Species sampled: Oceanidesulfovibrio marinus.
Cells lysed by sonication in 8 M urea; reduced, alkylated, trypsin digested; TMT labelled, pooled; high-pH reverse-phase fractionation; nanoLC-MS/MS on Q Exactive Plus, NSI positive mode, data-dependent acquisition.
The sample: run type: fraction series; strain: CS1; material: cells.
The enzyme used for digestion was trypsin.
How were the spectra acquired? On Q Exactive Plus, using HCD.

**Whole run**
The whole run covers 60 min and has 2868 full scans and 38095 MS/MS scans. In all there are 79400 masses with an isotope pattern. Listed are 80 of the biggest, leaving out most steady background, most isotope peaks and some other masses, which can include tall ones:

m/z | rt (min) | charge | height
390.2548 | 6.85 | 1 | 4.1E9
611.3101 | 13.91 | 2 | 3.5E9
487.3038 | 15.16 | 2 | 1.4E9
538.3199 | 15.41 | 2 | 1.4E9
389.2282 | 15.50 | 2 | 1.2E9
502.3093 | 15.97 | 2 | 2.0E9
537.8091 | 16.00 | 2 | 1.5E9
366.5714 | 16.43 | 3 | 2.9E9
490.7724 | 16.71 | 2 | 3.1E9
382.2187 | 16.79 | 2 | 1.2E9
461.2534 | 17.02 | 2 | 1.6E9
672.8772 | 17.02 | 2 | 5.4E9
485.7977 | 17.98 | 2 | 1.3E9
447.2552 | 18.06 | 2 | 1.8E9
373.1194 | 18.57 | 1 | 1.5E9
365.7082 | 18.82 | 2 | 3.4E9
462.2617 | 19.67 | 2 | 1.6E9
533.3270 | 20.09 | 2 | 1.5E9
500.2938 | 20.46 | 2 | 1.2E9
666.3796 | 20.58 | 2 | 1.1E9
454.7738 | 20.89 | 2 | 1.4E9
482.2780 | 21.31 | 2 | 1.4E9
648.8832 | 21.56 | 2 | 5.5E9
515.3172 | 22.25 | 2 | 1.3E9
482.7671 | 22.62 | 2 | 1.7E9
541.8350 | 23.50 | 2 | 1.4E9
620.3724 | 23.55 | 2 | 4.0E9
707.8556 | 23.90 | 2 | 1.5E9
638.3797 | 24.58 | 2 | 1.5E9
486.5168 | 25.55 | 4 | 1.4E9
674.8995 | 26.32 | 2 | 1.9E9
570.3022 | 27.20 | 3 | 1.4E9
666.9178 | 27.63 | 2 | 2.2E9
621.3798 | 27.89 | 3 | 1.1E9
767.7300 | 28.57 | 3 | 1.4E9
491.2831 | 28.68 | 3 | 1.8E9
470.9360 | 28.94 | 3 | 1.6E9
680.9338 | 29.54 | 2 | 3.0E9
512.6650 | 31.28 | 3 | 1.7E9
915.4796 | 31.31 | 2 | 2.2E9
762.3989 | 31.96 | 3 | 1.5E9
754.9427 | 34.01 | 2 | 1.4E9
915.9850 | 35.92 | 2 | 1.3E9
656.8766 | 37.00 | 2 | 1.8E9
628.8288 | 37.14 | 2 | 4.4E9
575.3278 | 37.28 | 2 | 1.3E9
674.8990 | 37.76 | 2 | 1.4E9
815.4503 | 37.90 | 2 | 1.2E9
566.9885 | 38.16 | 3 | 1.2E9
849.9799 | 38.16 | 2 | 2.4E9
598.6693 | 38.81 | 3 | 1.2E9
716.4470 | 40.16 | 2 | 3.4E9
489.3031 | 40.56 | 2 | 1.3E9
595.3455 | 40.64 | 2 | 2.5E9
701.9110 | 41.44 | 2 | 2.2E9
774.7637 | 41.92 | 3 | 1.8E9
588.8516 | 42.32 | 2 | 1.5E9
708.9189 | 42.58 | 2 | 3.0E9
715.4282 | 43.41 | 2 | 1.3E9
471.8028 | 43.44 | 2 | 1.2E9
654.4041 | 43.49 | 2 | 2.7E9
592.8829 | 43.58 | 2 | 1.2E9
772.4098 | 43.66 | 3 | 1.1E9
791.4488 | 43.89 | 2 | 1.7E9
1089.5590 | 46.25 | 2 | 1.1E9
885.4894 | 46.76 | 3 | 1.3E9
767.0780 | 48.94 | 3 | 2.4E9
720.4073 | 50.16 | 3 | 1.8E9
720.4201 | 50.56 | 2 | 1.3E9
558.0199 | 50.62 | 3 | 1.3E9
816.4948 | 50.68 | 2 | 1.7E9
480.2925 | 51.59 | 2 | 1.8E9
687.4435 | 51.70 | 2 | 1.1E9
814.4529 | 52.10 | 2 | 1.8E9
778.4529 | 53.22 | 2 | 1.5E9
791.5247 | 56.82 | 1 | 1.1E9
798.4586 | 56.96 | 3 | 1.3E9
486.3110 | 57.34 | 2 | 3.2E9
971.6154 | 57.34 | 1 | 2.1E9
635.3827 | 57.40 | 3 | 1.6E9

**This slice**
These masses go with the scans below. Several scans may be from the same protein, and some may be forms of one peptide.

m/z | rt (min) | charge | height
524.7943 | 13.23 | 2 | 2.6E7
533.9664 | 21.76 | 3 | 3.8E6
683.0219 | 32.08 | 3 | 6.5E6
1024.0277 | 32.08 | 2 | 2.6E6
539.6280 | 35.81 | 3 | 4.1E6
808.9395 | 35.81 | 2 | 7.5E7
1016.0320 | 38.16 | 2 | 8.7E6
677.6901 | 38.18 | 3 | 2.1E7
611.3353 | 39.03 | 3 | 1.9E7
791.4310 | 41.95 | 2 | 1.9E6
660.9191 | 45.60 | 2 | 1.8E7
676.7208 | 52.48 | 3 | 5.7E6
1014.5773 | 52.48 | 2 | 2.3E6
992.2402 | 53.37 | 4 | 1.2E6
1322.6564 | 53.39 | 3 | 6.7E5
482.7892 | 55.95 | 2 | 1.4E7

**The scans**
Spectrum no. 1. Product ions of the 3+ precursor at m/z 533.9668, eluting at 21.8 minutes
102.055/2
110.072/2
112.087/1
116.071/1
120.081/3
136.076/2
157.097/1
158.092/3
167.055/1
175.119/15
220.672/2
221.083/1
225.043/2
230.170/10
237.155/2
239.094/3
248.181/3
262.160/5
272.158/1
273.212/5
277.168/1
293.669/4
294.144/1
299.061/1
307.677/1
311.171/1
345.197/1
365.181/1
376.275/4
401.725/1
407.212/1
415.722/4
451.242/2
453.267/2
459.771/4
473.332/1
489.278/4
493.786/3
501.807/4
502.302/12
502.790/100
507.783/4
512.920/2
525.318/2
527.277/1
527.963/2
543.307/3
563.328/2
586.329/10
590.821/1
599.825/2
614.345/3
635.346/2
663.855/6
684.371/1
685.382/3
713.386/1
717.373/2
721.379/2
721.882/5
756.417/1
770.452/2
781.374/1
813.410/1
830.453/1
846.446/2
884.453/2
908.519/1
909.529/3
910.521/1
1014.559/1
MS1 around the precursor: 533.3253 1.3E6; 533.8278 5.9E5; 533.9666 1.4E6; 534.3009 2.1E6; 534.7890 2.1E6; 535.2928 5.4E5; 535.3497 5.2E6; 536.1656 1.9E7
Interpreted peaks: none
Possible sequences: unknown

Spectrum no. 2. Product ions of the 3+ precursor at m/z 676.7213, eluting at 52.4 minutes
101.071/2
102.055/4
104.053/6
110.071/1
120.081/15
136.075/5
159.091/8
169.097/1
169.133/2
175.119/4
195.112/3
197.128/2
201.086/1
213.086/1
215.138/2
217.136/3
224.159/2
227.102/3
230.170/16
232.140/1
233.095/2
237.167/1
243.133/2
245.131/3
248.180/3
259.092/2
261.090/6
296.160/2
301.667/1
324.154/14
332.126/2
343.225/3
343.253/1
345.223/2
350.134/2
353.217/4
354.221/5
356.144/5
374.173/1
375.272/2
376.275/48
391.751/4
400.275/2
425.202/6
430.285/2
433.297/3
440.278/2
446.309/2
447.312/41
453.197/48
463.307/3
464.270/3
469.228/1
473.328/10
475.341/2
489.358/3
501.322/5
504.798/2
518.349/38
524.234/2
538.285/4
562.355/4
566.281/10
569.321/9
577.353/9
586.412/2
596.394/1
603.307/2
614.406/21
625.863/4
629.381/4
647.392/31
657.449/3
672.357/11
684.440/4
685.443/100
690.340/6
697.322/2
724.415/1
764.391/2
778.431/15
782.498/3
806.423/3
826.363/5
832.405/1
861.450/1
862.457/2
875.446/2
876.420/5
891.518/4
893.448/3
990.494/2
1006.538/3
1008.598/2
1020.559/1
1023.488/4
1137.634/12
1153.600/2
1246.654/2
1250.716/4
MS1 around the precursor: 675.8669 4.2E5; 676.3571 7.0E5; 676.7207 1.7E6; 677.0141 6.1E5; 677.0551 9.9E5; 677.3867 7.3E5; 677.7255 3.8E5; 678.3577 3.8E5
Interpreted peaks:
102.055 → imm. E
104.053 → imm. M
169.097 → internal AP
195.112 → internal PP
197.128 → internal LT-H2O
201.086 → internal EA
215.138 → internal LT
217.136 → internal LM-CO
224.159 → y2++
227.102 → internal PE
230.170 → intact tag
233.095 → internal ME-CO
243.133 → internal EL
245.131 → internal LM
259.092 → internal EE
261.090 → internal ME
324.154 → internal PPE
332.126 → internal MEA
356.144 → internal PEE
374.173 → internal ELM
376.275 → y1
400.275 → b2
430.285 → y2-NH3
447.312 → y2
453.197 → internal PPEE
469.228 → internal PEEL
473.328 → a3
501.322 → b3
518.349 → y3
566.281 → internal PPEEL
586.412 → a4
596.394 → b4-H2O
614.406 → b4
629.381 → y4-H2O
647.392 → y4
657.449 → a5
672.357 → y10++
685.443 → b5
697.322 → internal PPEELM
778.431 → y5
782.498 → b6
806.423 → y13-NH3++
891.518 → y6
1008.598 → b8
1020.559 → y7
1137.634 → b9
1246.654 → y9
1250.716 → b10
Possible sequences:
1. (tmt)-GLTLAPPEELMEAAK(tmt), secure, 99%

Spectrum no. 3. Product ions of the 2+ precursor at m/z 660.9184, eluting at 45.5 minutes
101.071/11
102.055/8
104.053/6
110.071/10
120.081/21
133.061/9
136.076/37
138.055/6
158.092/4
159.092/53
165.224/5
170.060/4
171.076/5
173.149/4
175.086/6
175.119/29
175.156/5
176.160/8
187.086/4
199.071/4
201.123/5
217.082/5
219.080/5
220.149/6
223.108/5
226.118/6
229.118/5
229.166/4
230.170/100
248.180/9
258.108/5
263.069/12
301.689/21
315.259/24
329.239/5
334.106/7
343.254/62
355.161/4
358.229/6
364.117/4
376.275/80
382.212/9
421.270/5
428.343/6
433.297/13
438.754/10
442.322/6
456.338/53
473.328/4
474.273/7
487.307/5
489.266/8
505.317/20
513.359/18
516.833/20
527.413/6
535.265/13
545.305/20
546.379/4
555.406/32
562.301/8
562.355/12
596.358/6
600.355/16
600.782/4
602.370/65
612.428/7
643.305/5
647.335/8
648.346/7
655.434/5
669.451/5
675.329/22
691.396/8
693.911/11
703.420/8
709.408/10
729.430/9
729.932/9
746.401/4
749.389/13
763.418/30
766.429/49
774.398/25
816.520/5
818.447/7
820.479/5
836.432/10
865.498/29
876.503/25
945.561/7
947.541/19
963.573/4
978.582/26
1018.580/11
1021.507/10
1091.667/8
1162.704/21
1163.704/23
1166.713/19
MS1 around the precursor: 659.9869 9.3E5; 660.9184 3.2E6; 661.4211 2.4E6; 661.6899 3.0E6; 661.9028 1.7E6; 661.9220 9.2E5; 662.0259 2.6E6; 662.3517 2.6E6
Interpreted peaks:
102.055 → imm. E
120.081 → imm. F
230.170 → intact tag
315.259 → a1
343.254 → b1
376.275 → y1
428.343 → a2
456.338 → b2
487.307 → y2-H2O
505.317 → y2
527.413 → a3
555.406 → b3
612.428 → b4
669.451 → b5
691.396 → y4-H2O
709.408 → y4
766.429 → y5
816.520 → b6
865.498 → y6
945.561 → b7
978.582 → y7
Possible sequences:
1. (tmt)-LLVGGFEK(tmt), secure, 99%
Probably mixed in: (tmt)-IQEYLAAM(ox)DTPEK(tmt), charge 3, m/z 661.69; its peaks: b3 600.355, y3 602.370, y4 703.420, b4 763.418, y5 818.447, b5 876.503, b6 947.541, b7 1018.580

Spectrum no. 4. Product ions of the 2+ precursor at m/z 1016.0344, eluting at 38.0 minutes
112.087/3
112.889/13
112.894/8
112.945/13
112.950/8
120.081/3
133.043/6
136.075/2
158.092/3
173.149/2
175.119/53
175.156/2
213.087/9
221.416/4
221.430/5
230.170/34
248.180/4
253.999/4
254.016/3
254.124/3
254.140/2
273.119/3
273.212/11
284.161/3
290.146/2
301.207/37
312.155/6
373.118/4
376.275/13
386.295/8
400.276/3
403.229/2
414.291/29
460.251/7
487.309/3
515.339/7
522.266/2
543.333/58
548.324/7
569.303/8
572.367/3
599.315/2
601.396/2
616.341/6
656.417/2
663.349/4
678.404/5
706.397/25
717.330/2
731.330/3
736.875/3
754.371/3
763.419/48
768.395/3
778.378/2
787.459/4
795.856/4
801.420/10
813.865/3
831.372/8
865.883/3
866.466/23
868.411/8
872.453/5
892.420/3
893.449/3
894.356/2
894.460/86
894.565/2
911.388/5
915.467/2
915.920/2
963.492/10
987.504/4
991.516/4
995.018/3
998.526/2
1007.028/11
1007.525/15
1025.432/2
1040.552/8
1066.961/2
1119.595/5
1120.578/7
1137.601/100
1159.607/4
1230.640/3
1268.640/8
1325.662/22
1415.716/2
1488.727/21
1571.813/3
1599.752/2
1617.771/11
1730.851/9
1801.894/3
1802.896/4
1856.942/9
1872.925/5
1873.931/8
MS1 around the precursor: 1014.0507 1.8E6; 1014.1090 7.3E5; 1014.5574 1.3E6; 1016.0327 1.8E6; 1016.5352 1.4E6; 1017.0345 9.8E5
Interpreted peaks:
112.087 → imm. R-NH3
136.075 → imm. Y
158.092 → y1-NH3
175.119 → y1
230.170 → intact tag
273.119 → y2-NH3
273.212 → a1
290.146 → y2
301.207 → b1
386.295 → a2
403.229 → y3
414.291 → b2
460.251 → y4
515.339 → a3
522.266 → internal PPAAGQ
543.333 → b3
569.303 → y12++
599.315 → y6-NH3
616.341 → y6
678.404 → a4
706.397 → b4
763.419 → b5
801.420 → y8
866.466 → a6
872.453 → y9
894.460 → b6
991.516 → b7
1007.028 → prec-H2O++
1007.525 → prec-NH3++
1040.552 → y11
1119.595 → y12-H2O
1120.578 → y12-NH3
1137.601 → y12
1159.607 → b9
1230.640 → b10
1268.640 → y13
1325.662 → y14
1415.716 → b12
1488.727 → y15
1571.813 → b14
1599.752 → y16-H2O
1617.771 → y16
1730.851 → y17
1856.942 → b17
Possible sequences:
1. (tmt)-ALEYGMPPAAGQGVGIDR, secure, 99%

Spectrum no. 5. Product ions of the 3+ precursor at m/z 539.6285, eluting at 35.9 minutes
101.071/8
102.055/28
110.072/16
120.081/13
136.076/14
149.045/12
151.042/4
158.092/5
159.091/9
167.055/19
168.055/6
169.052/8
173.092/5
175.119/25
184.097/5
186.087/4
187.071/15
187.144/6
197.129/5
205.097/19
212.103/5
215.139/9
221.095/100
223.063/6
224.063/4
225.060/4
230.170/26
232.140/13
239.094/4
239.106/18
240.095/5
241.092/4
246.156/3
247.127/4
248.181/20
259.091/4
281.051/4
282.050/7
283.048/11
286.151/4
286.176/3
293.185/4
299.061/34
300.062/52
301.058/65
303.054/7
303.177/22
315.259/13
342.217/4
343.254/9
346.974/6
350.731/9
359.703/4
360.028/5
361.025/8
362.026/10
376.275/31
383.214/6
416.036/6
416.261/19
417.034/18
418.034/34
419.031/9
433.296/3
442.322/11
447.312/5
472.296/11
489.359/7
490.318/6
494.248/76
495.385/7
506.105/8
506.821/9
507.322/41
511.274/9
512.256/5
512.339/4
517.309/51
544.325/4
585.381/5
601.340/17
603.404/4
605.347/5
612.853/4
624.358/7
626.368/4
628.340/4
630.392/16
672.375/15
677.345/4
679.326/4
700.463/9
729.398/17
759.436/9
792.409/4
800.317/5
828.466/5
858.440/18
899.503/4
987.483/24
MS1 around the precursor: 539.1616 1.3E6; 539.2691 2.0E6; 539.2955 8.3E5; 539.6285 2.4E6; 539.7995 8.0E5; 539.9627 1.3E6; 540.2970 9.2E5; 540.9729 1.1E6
Interpreted peaks:
102.055 → imm. E
158.092 → y1-NH3
175.119 → y1
230.170 → intact tag
232.140 → y2
286.151 → y3-NH3
286.176 → internal TLA
303.177 → y3
315.259 → a1
343.254 → b1
416.261 → y4
472.296 → b2
517.309 → y5
601.340 → b3
630.392 → y6
672.375 → b4
729.398 → b5
759.436 → y7
858.440 → b6
987.483 → b7
Possible sequences:
1. (tmt)-LEEAGEEITLAGR, secure, 99%

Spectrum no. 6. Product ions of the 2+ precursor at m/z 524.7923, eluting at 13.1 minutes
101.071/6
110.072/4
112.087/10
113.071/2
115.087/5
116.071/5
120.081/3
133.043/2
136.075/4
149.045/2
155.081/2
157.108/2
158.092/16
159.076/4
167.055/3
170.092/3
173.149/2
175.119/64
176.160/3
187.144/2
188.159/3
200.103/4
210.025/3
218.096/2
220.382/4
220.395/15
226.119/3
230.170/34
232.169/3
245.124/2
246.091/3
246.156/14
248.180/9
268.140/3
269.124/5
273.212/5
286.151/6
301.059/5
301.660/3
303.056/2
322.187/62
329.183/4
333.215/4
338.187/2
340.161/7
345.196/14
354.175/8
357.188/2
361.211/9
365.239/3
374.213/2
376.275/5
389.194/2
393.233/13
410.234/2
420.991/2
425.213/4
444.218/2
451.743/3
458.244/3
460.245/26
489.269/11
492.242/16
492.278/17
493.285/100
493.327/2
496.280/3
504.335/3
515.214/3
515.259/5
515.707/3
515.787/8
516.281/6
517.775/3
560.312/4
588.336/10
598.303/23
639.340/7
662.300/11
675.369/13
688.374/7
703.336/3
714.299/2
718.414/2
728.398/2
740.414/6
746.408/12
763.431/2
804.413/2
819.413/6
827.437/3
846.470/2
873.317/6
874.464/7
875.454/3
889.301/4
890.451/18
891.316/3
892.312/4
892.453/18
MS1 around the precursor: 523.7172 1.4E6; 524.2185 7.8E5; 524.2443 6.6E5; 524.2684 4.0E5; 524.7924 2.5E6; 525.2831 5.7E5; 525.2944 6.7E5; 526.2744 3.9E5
Interpreted peaks:
101.071 → imm. Q
112.087 → imm. R-NH3
157.108 → y1-H2O
158.092 → y1-NH3
175.119 → y1
230.170 → intact tag
286.151 → y2-NH3
333.215 → a1
357.188 → y3-NH3
361.211 → b1
374.213 → y3
444.218 → y4-NH3
489.269 → b2
515.787 → prec-H2O++
516.281 → prec-NH3++
560.312 → y5
588.336 → b3
675.369 → b4
688.374 → y6
718.414 → a5
728.398 → b5-H2O
746.408 → b5
846.470 → a6
874.464 → b6
Possible sequences:
1. (tmt)-MQVSAQR, secure, 99%

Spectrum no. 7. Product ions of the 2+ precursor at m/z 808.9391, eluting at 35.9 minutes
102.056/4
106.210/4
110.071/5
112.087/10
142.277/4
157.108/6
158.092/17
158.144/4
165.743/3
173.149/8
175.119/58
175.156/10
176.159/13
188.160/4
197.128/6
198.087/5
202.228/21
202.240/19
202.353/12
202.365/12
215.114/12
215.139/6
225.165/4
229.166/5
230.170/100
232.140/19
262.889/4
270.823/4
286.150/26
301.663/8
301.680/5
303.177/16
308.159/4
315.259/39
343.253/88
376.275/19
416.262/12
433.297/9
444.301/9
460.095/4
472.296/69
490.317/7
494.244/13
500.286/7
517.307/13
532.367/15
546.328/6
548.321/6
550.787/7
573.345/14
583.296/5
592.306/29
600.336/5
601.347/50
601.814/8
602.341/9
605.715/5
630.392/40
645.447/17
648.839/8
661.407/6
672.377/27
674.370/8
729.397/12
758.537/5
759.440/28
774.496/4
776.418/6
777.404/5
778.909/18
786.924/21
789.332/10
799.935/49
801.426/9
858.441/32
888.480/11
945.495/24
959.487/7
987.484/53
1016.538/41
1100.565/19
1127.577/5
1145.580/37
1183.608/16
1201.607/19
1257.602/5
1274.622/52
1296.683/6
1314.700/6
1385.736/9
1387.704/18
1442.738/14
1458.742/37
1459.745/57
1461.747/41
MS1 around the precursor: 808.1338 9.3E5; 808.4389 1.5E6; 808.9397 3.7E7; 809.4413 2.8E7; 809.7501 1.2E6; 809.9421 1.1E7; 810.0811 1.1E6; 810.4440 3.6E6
Same neutral mass as scan 5, at another charge and at about the same time. Shared peaks include that scan's b7, y1, y2, y3, y4, y5, y6 and y7.
Interpreted peaks:
102.056 → imm. E
112.087 → imm. R-NH3
157.108 → y1-H2O
158.092 → y1-NH3
175.119 → y1
197.128 → internal IT-H2O
215.114 → y2-NH3
215.139 → internal IT
230.170 → intact tag
232.140 → y2
286.150 → y3-NH3
303.177 → y3
315.259 → a1
343.253 → b1
416.262 → y4
444.301 → a2
472.296 → b2
500.286 → y5-NH3
517.307 → y5
573.345 → a3
630.392 → y6
672.377 → b4
729.397 → b5
759.440 → y7
799.935 → prec-H2O++
858.441 → b6
888.480 → y8
945.495 → y9
959.487 → a7
987.484 → b7
1016.538 → y10
1100.565 → b8
1127.577 → y11-H2O
1145.580 → y11
1183.608 → b9-H2O
1201.607 → b9
1257.602 → y12-NH3
1274.622 → y12
1296.683 → b10-H2O
1314.700 → b10
1385.736 → b11
Possible sequences:
1. (tmt)-LEEAGEEITLAGR, secure, 99%

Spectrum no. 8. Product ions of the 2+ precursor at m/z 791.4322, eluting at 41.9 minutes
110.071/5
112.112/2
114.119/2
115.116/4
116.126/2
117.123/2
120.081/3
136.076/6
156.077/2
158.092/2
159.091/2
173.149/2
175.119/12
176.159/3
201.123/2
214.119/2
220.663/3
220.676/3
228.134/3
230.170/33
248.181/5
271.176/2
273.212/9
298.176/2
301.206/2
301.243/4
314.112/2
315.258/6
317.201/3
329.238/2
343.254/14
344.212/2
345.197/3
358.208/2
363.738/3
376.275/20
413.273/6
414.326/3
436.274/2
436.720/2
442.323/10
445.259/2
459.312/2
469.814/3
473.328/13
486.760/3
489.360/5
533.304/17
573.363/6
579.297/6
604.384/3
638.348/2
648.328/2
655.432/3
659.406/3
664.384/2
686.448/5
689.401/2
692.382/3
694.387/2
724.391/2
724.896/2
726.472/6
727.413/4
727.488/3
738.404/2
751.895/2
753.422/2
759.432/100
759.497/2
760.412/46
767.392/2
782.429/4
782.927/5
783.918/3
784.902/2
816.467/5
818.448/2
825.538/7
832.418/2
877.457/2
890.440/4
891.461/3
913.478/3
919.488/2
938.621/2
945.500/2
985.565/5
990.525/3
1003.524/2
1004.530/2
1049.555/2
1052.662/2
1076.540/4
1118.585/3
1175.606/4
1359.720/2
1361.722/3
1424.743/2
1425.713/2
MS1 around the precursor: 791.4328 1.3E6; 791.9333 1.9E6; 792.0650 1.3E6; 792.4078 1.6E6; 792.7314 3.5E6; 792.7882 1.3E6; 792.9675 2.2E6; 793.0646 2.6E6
Interpreted peaks:
158.092 → y1-NH3
175.119 → y1
230.170 → intact tag
271.176 → y2-NH3
315.258 → a1
343.254 → b1
358.208 → y3-NH3
414.326 → a2
442.323 → b2
533.304 → y5
573.363 → b3
648.328 → y6
686.448 → b4
759.432 → prec-CH4SO++
782.429 → prec-H2O++
782.927 → prec-H2O++ iso1
832.418 → y8-CH4SO
945.500 → y9-CH4SO
985.565 → b7-CH4SO
1049.555 → b7
1076.540 → y10-CH4SO
1118.585 → b8-H2O
1175.606 → y11-CH4SO
Possible sequences:
1. (tmt)-LVMLM(ox)TDSASIR, secure, 99%

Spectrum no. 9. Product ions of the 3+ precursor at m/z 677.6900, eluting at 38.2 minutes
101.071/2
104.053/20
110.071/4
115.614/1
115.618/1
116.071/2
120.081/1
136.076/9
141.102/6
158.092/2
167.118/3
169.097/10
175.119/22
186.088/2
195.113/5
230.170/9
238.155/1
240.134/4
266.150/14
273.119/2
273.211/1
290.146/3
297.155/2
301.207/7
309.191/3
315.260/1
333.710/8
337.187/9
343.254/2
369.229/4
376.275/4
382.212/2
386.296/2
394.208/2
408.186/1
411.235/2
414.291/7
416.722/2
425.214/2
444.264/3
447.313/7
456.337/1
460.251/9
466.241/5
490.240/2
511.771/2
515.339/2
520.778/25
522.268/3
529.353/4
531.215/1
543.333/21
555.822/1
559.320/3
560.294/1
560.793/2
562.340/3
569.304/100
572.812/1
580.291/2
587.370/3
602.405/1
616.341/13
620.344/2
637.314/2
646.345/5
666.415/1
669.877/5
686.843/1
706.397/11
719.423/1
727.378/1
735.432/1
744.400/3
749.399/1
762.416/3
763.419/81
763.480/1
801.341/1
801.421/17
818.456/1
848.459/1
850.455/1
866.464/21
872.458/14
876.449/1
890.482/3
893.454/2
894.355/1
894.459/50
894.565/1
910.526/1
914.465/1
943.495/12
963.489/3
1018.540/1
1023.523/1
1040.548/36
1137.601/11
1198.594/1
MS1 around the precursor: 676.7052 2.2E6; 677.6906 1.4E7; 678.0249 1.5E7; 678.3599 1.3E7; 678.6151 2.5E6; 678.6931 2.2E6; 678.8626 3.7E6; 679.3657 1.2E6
The same neutral mass as scan 4, in a different charge state and at about the same time. Recurring here: that scan's y2, y4, y6, y8, y9, y11, y12 and y12++.
Interpreted peaks:
101.071 → imm. Q
104.053 → imm. M
136.076 → imm. Y
141.102 → internal PA-CO
158.092 → y1-NH3
167.118 → internal PP-CO
169.097 → internal PA
175.119 → y1
186.088 → internal GQ
195.113 → internal PP
230.170 → intact tag
240.134 → internal PAA
266.150 → internal PPA
273.119 → y2-NH3
273.211 → a1
290.146 → y2
297.155 → internal PAAG
301.207 → b1
337.187 → internal PPAA
386.296 → a2
394.208 → internal PPAAG
414.291 → b2
425.214 → internal PAAGQ
460.251 → y4
511.771 → y11-H2O++
515.339 → a3
520.778 → y11++
522.268 → internal PPAAGQ
543.333 → b3
559.320 → y5
560.294 → y12-H2O++
560.793 → y12-NH3++
569.304 → y12++
616.341 → y6
706.397 → b4
727.378 → y7-NH3
744.400 → y7
763.419 → b5
801.421 → y8
866.464 → a6
872.458 → y9
876.449 → b6-H2O
894.459 → b6
943.495 → y10
1023.523 → y11-NH3
1040.548 → y11
1137.601 → y12
Possible sequences:
1. (tmt)-ALEYGMPPAAGQGVGIDR, secure, 99%

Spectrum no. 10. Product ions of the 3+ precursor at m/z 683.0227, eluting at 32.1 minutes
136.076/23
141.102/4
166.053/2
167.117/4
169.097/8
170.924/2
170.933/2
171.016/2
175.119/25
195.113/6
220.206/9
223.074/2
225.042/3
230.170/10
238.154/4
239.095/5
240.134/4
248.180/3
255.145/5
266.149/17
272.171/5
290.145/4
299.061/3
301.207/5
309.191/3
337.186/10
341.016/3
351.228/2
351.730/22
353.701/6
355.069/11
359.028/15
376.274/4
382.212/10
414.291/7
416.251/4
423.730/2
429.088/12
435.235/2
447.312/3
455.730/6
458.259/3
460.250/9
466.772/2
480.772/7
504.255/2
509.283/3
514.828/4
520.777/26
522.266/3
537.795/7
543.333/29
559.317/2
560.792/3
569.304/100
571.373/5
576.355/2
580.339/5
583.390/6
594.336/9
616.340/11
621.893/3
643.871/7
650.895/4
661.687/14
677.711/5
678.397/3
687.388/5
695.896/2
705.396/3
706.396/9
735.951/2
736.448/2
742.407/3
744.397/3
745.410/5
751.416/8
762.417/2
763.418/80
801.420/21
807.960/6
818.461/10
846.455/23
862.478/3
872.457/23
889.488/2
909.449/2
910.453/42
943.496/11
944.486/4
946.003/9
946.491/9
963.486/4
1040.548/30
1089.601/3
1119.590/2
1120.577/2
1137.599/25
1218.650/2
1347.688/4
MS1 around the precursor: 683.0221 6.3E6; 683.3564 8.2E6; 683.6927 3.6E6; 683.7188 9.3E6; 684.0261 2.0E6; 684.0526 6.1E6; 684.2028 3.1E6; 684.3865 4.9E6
Relative to scan 4, the neutral mass is about 15.99 Da heavier. The peaks in common include scan 4's y2, y4, y6, y8, y9, y11, y12 and y12++. Moved by the same mass: that scan's b6 to 910.453.
Interpreted peaks:
136.076 → imm. Y
141.102 → internal PA-CO
167.117 → internal PP-CO
169.097 → internal PA
175.119 → y1
195.113 → internal PP
230.170 → intact tag
240.134 → internal PAA
266.149 → internal PPA
290.145 → y2
301.207 → b1
337.186 → internal PPAA
414.291 → b2
460.250 → y4
520.777 → y11++
522.266 → internal PPAAGQ
543.333 → b3
559.317 → y5
560.792 → y12-NH3++
569.304 → y12++
616.340 → y6
661.687 → prec-CH4SO+++
678.397 → a4
706.396 → b4
744.397 → y7
745.410 → b5-H2O
763.418 → b5
801.420 → y8
846.455 → b6-CH4SO
872.457 → y9
910.453 → b6
943.496 → y10
1040.548 → y11
1119.590 → y12-H2O
1120.577 → y12-NH3
1137.599 → y12
Possible sequences:
1. (tmt)-ALEYGM(ox)PPAAGQGVGIDR, secure, 99%
Probably mixed in: (tmt)-K(tmt)DEEGGIVSQIYPR, charge 3, m/z 683.72; its peaks: y2 272.171, y3 435.235, y7 862.478, y10 1089.601, y11 1218.650, y12 1347.688

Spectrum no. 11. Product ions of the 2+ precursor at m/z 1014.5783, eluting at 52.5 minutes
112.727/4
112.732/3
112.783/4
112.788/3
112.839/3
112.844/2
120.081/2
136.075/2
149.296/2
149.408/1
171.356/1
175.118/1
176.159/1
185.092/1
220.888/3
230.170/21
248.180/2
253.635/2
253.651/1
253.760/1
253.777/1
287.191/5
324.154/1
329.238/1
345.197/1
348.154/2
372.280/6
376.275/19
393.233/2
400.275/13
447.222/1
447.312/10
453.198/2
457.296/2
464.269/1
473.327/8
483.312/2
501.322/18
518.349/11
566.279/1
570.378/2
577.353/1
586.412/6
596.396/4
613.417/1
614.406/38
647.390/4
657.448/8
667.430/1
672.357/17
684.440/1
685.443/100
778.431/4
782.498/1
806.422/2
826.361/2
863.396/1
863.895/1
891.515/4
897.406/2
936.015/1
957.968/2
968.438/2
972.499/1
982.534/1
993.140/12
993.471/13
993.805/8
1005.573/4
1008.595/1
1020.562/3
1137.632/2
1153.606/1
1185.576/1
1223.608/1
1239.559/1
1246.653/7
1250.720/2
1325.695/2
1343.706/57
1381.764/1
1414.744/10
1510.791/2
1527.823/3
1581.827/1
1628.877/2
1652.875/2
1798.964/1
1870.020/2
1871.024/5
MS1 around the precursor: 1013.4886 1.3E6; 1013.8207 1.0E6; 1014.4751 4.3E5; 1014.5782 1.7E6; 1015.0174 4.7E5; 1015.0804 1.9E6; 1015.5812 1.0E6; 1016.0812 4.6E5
Same neutral mass as scan 2, at another charge and at about the same time. The peaks in common include that scan's y2, y3, y4, y5, y6, y7, y9 and y10++.
Interpreted peaks:
230.170 → intact tag
287.191 → b1
324.154 → internal PPE
372.280 → a2
376.275 → y1
400.275 → b2
447.312 → y2
453.198 → internal PPEE
473.327 → a3
483.312 → b3-H2O
501.322 → b3
518.349 → y3
566.279 → internal PPEEL
586.412 → a4
596.396 → b4-H2O
614.406 → b4
647.390 → y4
657.448 → a5
667.430 → b5-H2O
672.357 → y10++
685.443 → b5
778.431 → y5
782.498 → b6
806.422 → y13-NH3++
891.515 → y6
1005.573 → prec-H2O++
1008.595 → b8
1020.562 → y7
1137.632 → b9
1246.653 → y9
1250.720 → b10
1325.695 → y10-H2O
1343.706 → y10
1381.764 → b11
1414.744 → y11
1510.791 → b12
1527.823 → y12
1581.827 → b13
1628.877 → y13
1652.875 → b14
Possible sequences:
1. (tmt)-GLTLAPPEELMEAAK(tmt), secure, 99%

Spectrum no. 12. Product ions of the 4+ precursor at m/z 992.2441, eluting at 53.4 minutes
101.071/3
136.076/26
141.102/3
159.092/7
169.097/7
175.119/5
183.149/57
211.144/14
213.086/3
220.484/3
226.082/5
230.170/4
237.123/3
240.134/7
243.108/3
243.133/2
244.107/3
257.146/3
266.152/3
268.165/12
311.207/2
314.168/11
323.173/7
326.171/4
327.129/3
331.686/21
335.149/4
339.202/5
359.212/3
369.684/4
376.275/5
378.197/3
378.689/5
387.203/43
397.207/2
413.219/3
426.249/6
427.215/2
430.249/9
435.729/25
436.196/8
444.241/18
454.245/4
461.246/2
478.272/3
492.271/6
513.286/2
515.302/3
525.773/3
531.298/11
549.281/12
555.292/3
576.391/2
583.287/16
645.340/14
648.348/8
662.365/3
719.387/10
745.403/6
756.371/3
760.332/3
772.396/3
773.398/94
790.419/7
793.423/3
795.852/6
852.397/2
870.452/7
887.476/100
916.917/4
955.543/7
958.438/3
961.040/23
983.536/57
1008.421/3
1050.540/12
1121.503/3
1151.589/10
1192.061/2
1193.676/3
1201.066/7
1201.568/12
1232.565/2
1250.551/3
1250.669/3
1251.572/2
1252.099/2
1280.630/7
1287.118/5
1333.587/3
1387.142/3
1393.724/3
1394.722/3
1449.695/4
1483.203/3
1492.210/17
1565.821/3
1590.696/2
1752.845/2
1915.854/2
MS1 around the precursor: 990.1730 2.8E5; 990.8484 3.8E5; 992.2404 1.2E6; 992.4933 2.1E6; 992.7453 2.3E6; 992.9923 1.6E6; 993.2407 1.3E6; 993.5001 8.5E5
Interpreted peaks:
101.071 → imm. Q
136.076 → imm. Y
141.102 → internal PA-CO
159.092 → imm. W
169.097 → internal PA
175.119 → y1
183.149 → internal PI-CO
211.144 → internal PI
230.170 → intact tag
240.134 → internal PAA
243.108 → internal NQ
243.133 → internal LE
244.107 → internal GW
268.165 → internal PLG
335.149 → y2
339.202 → internal QPI
359.212 → b1
387.203 → y7-NH3++
397.207 → internal EPLG
430.249 → b2
435.729 → y8-NH3++
436.196 → y3
444.241 → y8++
454.245 → internal PLGW
513.286 → b3-H2O
525.773 → y9++
531.298 → b3
549.281 → y4
583.287 → internal PLGWE
645.340 → b4
648.348 → y5
719.387 → y6
745.403 → a5
756.371 → b5-NH3
773.398 → b5
790.419 → y7
870.452 → b6
887.476 → y8
955.543 → a7
983.536 → b7
1050.540 → y9
1151.589 → y10
1192.061 → y22-H2O++
1193.676 → b9
1201.066 → y22++
1201.568 → y22++ iso1
1280.630 → y11
1287.118 → b22++
1387.142 → y25++
1393.724 → y12
1394.722 → y12 iso1
1449.695 → b25-H2O++
1483.203 → y27-H2O++
1492.210 → y27++
1565.821 → b12
1752.845 → y16
Possible sequences:
1. (tmt)-EATNQPIPLGWEPLGEHDGC(cam)AALETYPAAVLTC(cam)R, secure, 99%

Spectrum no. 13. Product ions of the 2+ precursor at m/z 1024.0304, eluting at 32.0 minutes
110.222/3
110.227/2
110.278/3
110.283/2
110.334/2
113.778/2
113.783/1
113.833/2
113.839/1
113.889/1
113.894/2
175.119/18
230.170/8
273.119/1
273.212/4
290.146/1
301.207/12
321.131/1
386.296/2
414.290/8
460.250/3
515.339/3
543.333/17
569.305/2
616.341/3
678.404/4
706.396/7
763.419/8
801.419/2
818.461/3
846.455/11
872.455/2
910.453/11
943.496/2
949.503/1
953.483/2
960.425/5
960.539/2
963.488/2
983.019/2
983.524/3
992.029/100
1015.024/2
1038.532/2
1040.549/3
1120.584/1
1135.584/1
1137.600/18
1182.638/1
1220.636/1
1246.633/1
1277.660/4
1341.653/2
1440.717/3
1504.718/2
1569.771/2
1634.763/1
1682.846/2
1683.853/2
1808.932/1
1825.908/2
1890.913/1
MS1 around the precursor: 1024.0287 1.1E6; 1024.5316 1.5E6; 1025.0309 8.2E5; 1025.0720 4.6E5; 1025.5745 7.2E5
The same neutral mass as scan 10, at another charge and at about the same time. The peaks in common include scan 10's y4, y6, y8, y9, y10, y11, y12 and y12++.
Interpreted peaks:
175.119 → y1
230.170 → intact tag
273.119 → y2-NH3
273.212 → a1
290.146 → y2
301.207 → b1
386.296 → a2
414.290 → b2
460.250 → y4
515.339 → a3
543.333 → b3
569.305 → y12++
616.341 → y6
678.404 → a4
706.396 → b4
763.419 → b5
801.419 → y8
846.455 → b6-CH4SO
872.455 → y9
910.453 → b6
943.496 → y10
992.029 → prec-CH4SO++
1015.024 → prec-H2O++
1040.549 → y11
1137.600 → y12
1182.638 → b10-CH4SO
1220.636 → y13-CH4SO
1246.633 → b10
1277.660 → y14-CH4SO
1341.653 → y14
1440.717 → y15-CH4SO
1504.718 → y15
1569.771 → y16-CH4SO
1682.846 → y17-CH4SO
1683.853 → y17-CH4SO iso1
1808.932 → b17-CH4SO
Possible sequences:
1. (tmt)-ALEYGM(ox)PPAAGQGVGIDR, secure, 99%

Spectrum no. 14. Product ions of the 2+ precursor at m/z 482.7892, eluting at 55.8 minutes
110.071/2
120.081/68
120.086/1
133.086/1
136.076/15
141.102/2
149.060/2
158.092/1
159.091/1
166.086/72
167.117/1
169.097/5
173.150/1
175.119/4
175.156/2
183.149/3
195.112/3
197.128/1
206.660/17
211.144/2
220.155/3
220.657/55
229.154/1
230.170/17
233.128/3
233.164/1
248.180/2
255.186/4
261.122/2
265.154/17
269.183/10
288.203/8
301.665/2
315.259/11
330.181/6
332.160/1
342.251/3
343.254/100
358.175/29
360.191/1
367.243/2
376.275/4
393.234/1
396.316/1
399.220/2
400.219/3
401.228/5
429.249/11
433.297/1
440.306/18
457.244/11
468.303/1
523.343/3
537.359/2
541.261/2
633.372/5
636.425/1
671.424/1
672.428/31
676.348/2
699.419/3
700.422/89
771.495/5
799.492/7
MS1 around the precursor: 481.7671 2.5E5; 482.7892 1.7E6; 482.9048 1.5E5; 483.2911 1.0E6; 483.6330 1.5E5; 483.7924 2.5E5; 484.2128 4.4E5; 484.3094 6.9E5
Interpreted peaks: none
Possible sequences: no reliable match

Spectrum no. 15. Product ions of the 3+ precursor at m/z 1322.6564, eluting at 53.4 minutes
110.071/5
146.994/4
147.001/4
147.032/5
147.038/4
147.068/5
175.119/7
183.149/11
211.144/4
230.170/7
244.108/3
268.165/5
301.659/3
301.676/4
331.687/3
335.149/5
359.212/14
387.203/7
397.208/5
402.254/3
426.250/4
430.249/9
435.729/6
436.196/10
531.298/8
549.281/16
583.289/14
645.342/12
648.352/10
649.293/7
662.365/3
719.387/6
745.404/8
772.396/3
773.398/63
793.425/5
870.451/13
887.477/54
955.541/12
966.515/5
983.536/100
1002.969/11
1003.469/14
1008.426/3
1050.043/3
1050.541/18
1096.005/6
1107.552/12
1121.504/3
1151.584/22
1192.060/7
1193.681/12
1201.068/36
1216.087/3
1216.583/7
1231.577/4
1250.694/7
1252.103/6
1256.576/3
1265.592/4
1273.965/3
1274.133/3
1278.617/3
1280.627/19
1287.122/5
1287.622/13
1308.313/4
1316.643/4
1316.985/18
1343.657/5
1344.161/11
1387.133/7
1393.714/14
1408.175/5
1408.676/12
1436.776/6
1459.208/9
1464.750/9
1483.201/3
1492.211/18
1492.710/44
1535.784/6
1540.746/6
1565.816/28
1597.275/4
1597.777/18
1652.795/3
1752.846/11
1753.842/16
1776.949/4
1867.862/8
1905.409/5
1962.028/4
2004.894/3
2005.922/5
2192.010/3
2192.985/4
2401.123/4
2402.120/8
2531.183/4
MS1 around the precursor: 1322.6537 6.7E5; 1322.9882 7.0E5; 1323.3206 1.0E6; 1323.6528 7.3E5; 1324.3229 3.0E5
The same neutral mass as scan 12, in a different charge state and at about the same time. Recurring here: that scan's y9, y10, y11, y12, y16, y22++, y25++ and y27++.
Interpreted peaks:
110.071 → imm. H
175.119 → y1
183.149 → internal PI-CO
211.144 → internal PI
230.170 → intact tag
244.108 → internal GW
268.165 → internal PLG
335.149 → y2
359.212 → b1
387.203 → y7-NH3++
397.208 → internal EPLG
402.254 → a2
430.249 → b2
435.729 → y8-NH3++
436.196 → y3
531.298 → b3
549.281 → y4
583.289 → internal PLGWE
645.342 → b4
648.352 → y5
649.293 → internal PLGEHD
719.387 → y6
745.404 → a5
773.398 → b5
870.451 → b6
887.477 → y8
955.541 → a7
966.515 → b7-NH3
983.536 → b7
1002.969 → y18++
1003.469 → y18++ iso1
1050.043 → b17++
1050.541 → y9
1096.005 → y20++
1107.552 → b18++
1151.584 → y10
1192.060 → y22-H2O++
1193.681 → b9
1201.068 → y22++
1216.087 → b20++
1216.583 → b20++ iso1
1250.694 → b10
1256.576 → y23-H2O++
1265.592 → y23++
1278.617 → b22-NH3++
1280.627 → y11
1287.122 → b22++
1287.622 → b22++ iso1
1316.643 → prec-H2O+++
1316.985 → prec-NH3+++
1343.657 → b23++
1344.161 → b23++ iso1
1387.133 → y25++
1393.714 → y12
1408.175 → b24++
1408.676 → b24++ iso1
1436.776 → b11
1464.750 → y13
1483.201 → y27-H2O++
1492.211 → y27++
1492.710 → y27++ iso1
1535.784 → y14
1565.816 → b12
1597.275 → y29++
1652.795 → y30-NH3++
1752.846 → y16
1753.842 → y16 iso1
1867.862 → y17
1962.028 → b16
2401.123 → y22
2402.120 → y22 iso1
Possible sequences:
1. (tmt)-EATNQPIPLGWEPLGEHDGC(cam)AALETYPAAVLTC(cam)R, secure, 99%

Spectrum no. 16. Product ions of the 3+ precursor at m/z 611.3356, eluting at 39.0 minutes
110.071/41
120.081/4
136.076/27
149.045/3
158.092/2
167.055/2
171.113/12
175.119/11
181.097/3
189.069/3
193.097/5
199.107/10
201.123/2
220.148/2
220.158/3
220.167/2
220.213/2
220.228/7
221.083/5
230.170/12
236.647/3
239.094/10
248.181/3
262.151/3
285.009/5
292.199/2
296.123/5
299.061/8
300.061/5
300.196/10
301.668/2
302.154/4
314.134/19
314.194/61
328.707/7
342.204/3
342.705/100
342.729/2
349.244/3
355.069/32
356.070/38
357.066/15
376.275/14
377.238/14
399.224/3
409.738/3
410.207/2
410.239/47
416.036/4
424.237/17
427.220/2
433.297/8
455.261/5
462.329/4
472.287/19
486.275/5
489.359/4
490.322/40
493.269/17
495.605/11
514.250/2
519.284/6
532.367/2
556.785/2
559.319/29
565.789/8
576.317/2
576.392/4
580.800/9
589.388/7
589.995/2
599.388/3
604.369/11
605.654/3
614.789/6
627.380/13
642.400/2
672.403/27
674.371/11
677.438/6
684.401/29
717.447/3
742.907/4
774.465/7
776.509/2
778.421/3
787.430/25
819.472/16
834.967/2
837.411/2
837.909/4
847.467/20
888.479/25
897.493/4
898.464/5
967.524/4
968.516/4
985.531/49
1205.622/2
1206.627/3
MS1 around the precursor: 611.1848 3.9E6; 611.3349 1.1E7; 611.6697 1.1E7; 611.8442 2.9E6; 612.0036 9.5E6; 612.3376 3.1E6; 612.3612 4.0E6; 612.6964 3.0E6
Interpreted peaks:
110.071 → imm. H
120.081 → imm. F
136.076 → imm. Y
158.092 → y1-NH3
171.113 → internal PT-CO
175.119 → y1
181.097 → internal PT-H2O
199.107 → internal PT
201.123 → internal IS
230.170 → intact tag
236.647 → y4++
262.151 → y2
296.123 → internal PTD-H2O
314.134 → internal PTD
314.194 → b3++
342.705 → b4++
349.244 → a1
377.238 → b1
424.237 → b5++
427.220 → internal PTDI
455.261 → y4-NH3
462.329 → a2
472.287 → y4
490.322 → b2
493.269 → y9++
514.250 → internal PTDIS
559.319 → y5
580.800 → b8++
599.388 → a3
605.654 → prec-NH3+++
627.380 → b3
672.403 → y6
684.401 → b4
787.430 → y7
819.472 → a5
847.467 → b5
888.479 → y8
967.524 → y9-H2O
985.531 → y9
1205.622 → y11
1206.627 → y11 iso1
Possible sequences:
1. (tmt)-FIHGYPTDISPLSR, secure, 99%

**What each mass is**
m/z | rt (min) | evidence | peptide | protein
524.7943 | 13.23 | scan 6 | (tmt)-MQVSAQR | lysS
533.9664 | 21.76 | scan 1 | unlabelled | -
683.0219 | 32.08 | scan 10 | (tmt)-ALEYGM(ox)PPAAGQGVGIDR | lysS
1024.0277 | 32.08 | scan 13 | (tmt)-ALEYGM(ox)PPAAGQGVGIDR | lysS
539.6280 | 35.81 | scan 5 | (tmt)-LEEAGEEITLAGR | lysS
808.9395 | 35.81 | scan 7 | (tmt)-LEEAGEEITLAGR | lysS
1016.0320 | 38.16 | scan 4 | (tmt)-ALEYGMPPAAGQGVGIDR | lysS
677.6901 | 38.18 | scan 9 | (tmt)-ALEYGMPPAAGQGVGIDR | lysS
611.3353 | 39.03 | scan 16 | (tmt)-FIHGYPTDISPLSR | lysS
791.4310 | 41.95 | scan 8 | (tmt)-LVMLM(ox)TDSASIR | lysS
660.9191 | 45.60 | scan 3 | (tmt)-LLVGGFEK(tmt) | lysS
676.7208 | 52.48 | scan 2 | (tmt)-GLTLAPPEELMEAAK(tmt) | DUF429 domain-containing protein (A0ABX6NBA6)
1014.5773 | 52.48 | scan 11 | (tmt)-GLTLAPPEELMEAAK(tmt) | DUF429 domain-containing protein (A0ABX6NBA6)
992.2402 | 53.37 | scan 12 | (tmt)-EATNQPIPLGWEPLGEHDGC(cam)AALETYPAAVLTC(cam)R | DUF429 domain-containing protein (A0ABX6NBA6)
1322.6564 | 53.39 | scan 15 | (tmt)-EATNQPIPLGWEPLGEHDGC(cam)AALETYPAAVLTC(cam)R | DUF429 domain-containing protein (A0ABX6NBA6)
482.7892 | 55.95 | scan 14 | unlabelled | -

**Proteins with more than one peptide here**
- Scans 2, 11, 12 and 15: 2 peptides of DUF429 domain-containing protein (E8L03_02565, A0ABX6NBA6). These scans cover residues 147-180 and 237-251 of its 263 residues.
- Scans 3, 4, 5, 6, 7, 8, 9, 10, 13 and 16: 6 peptides of Lysine--tRNA ligase (lysS, A0ABX6NL36). These scans cover residues 58-70, 92-98, 243-250, 385-398 and 460-489 of its 503 residues.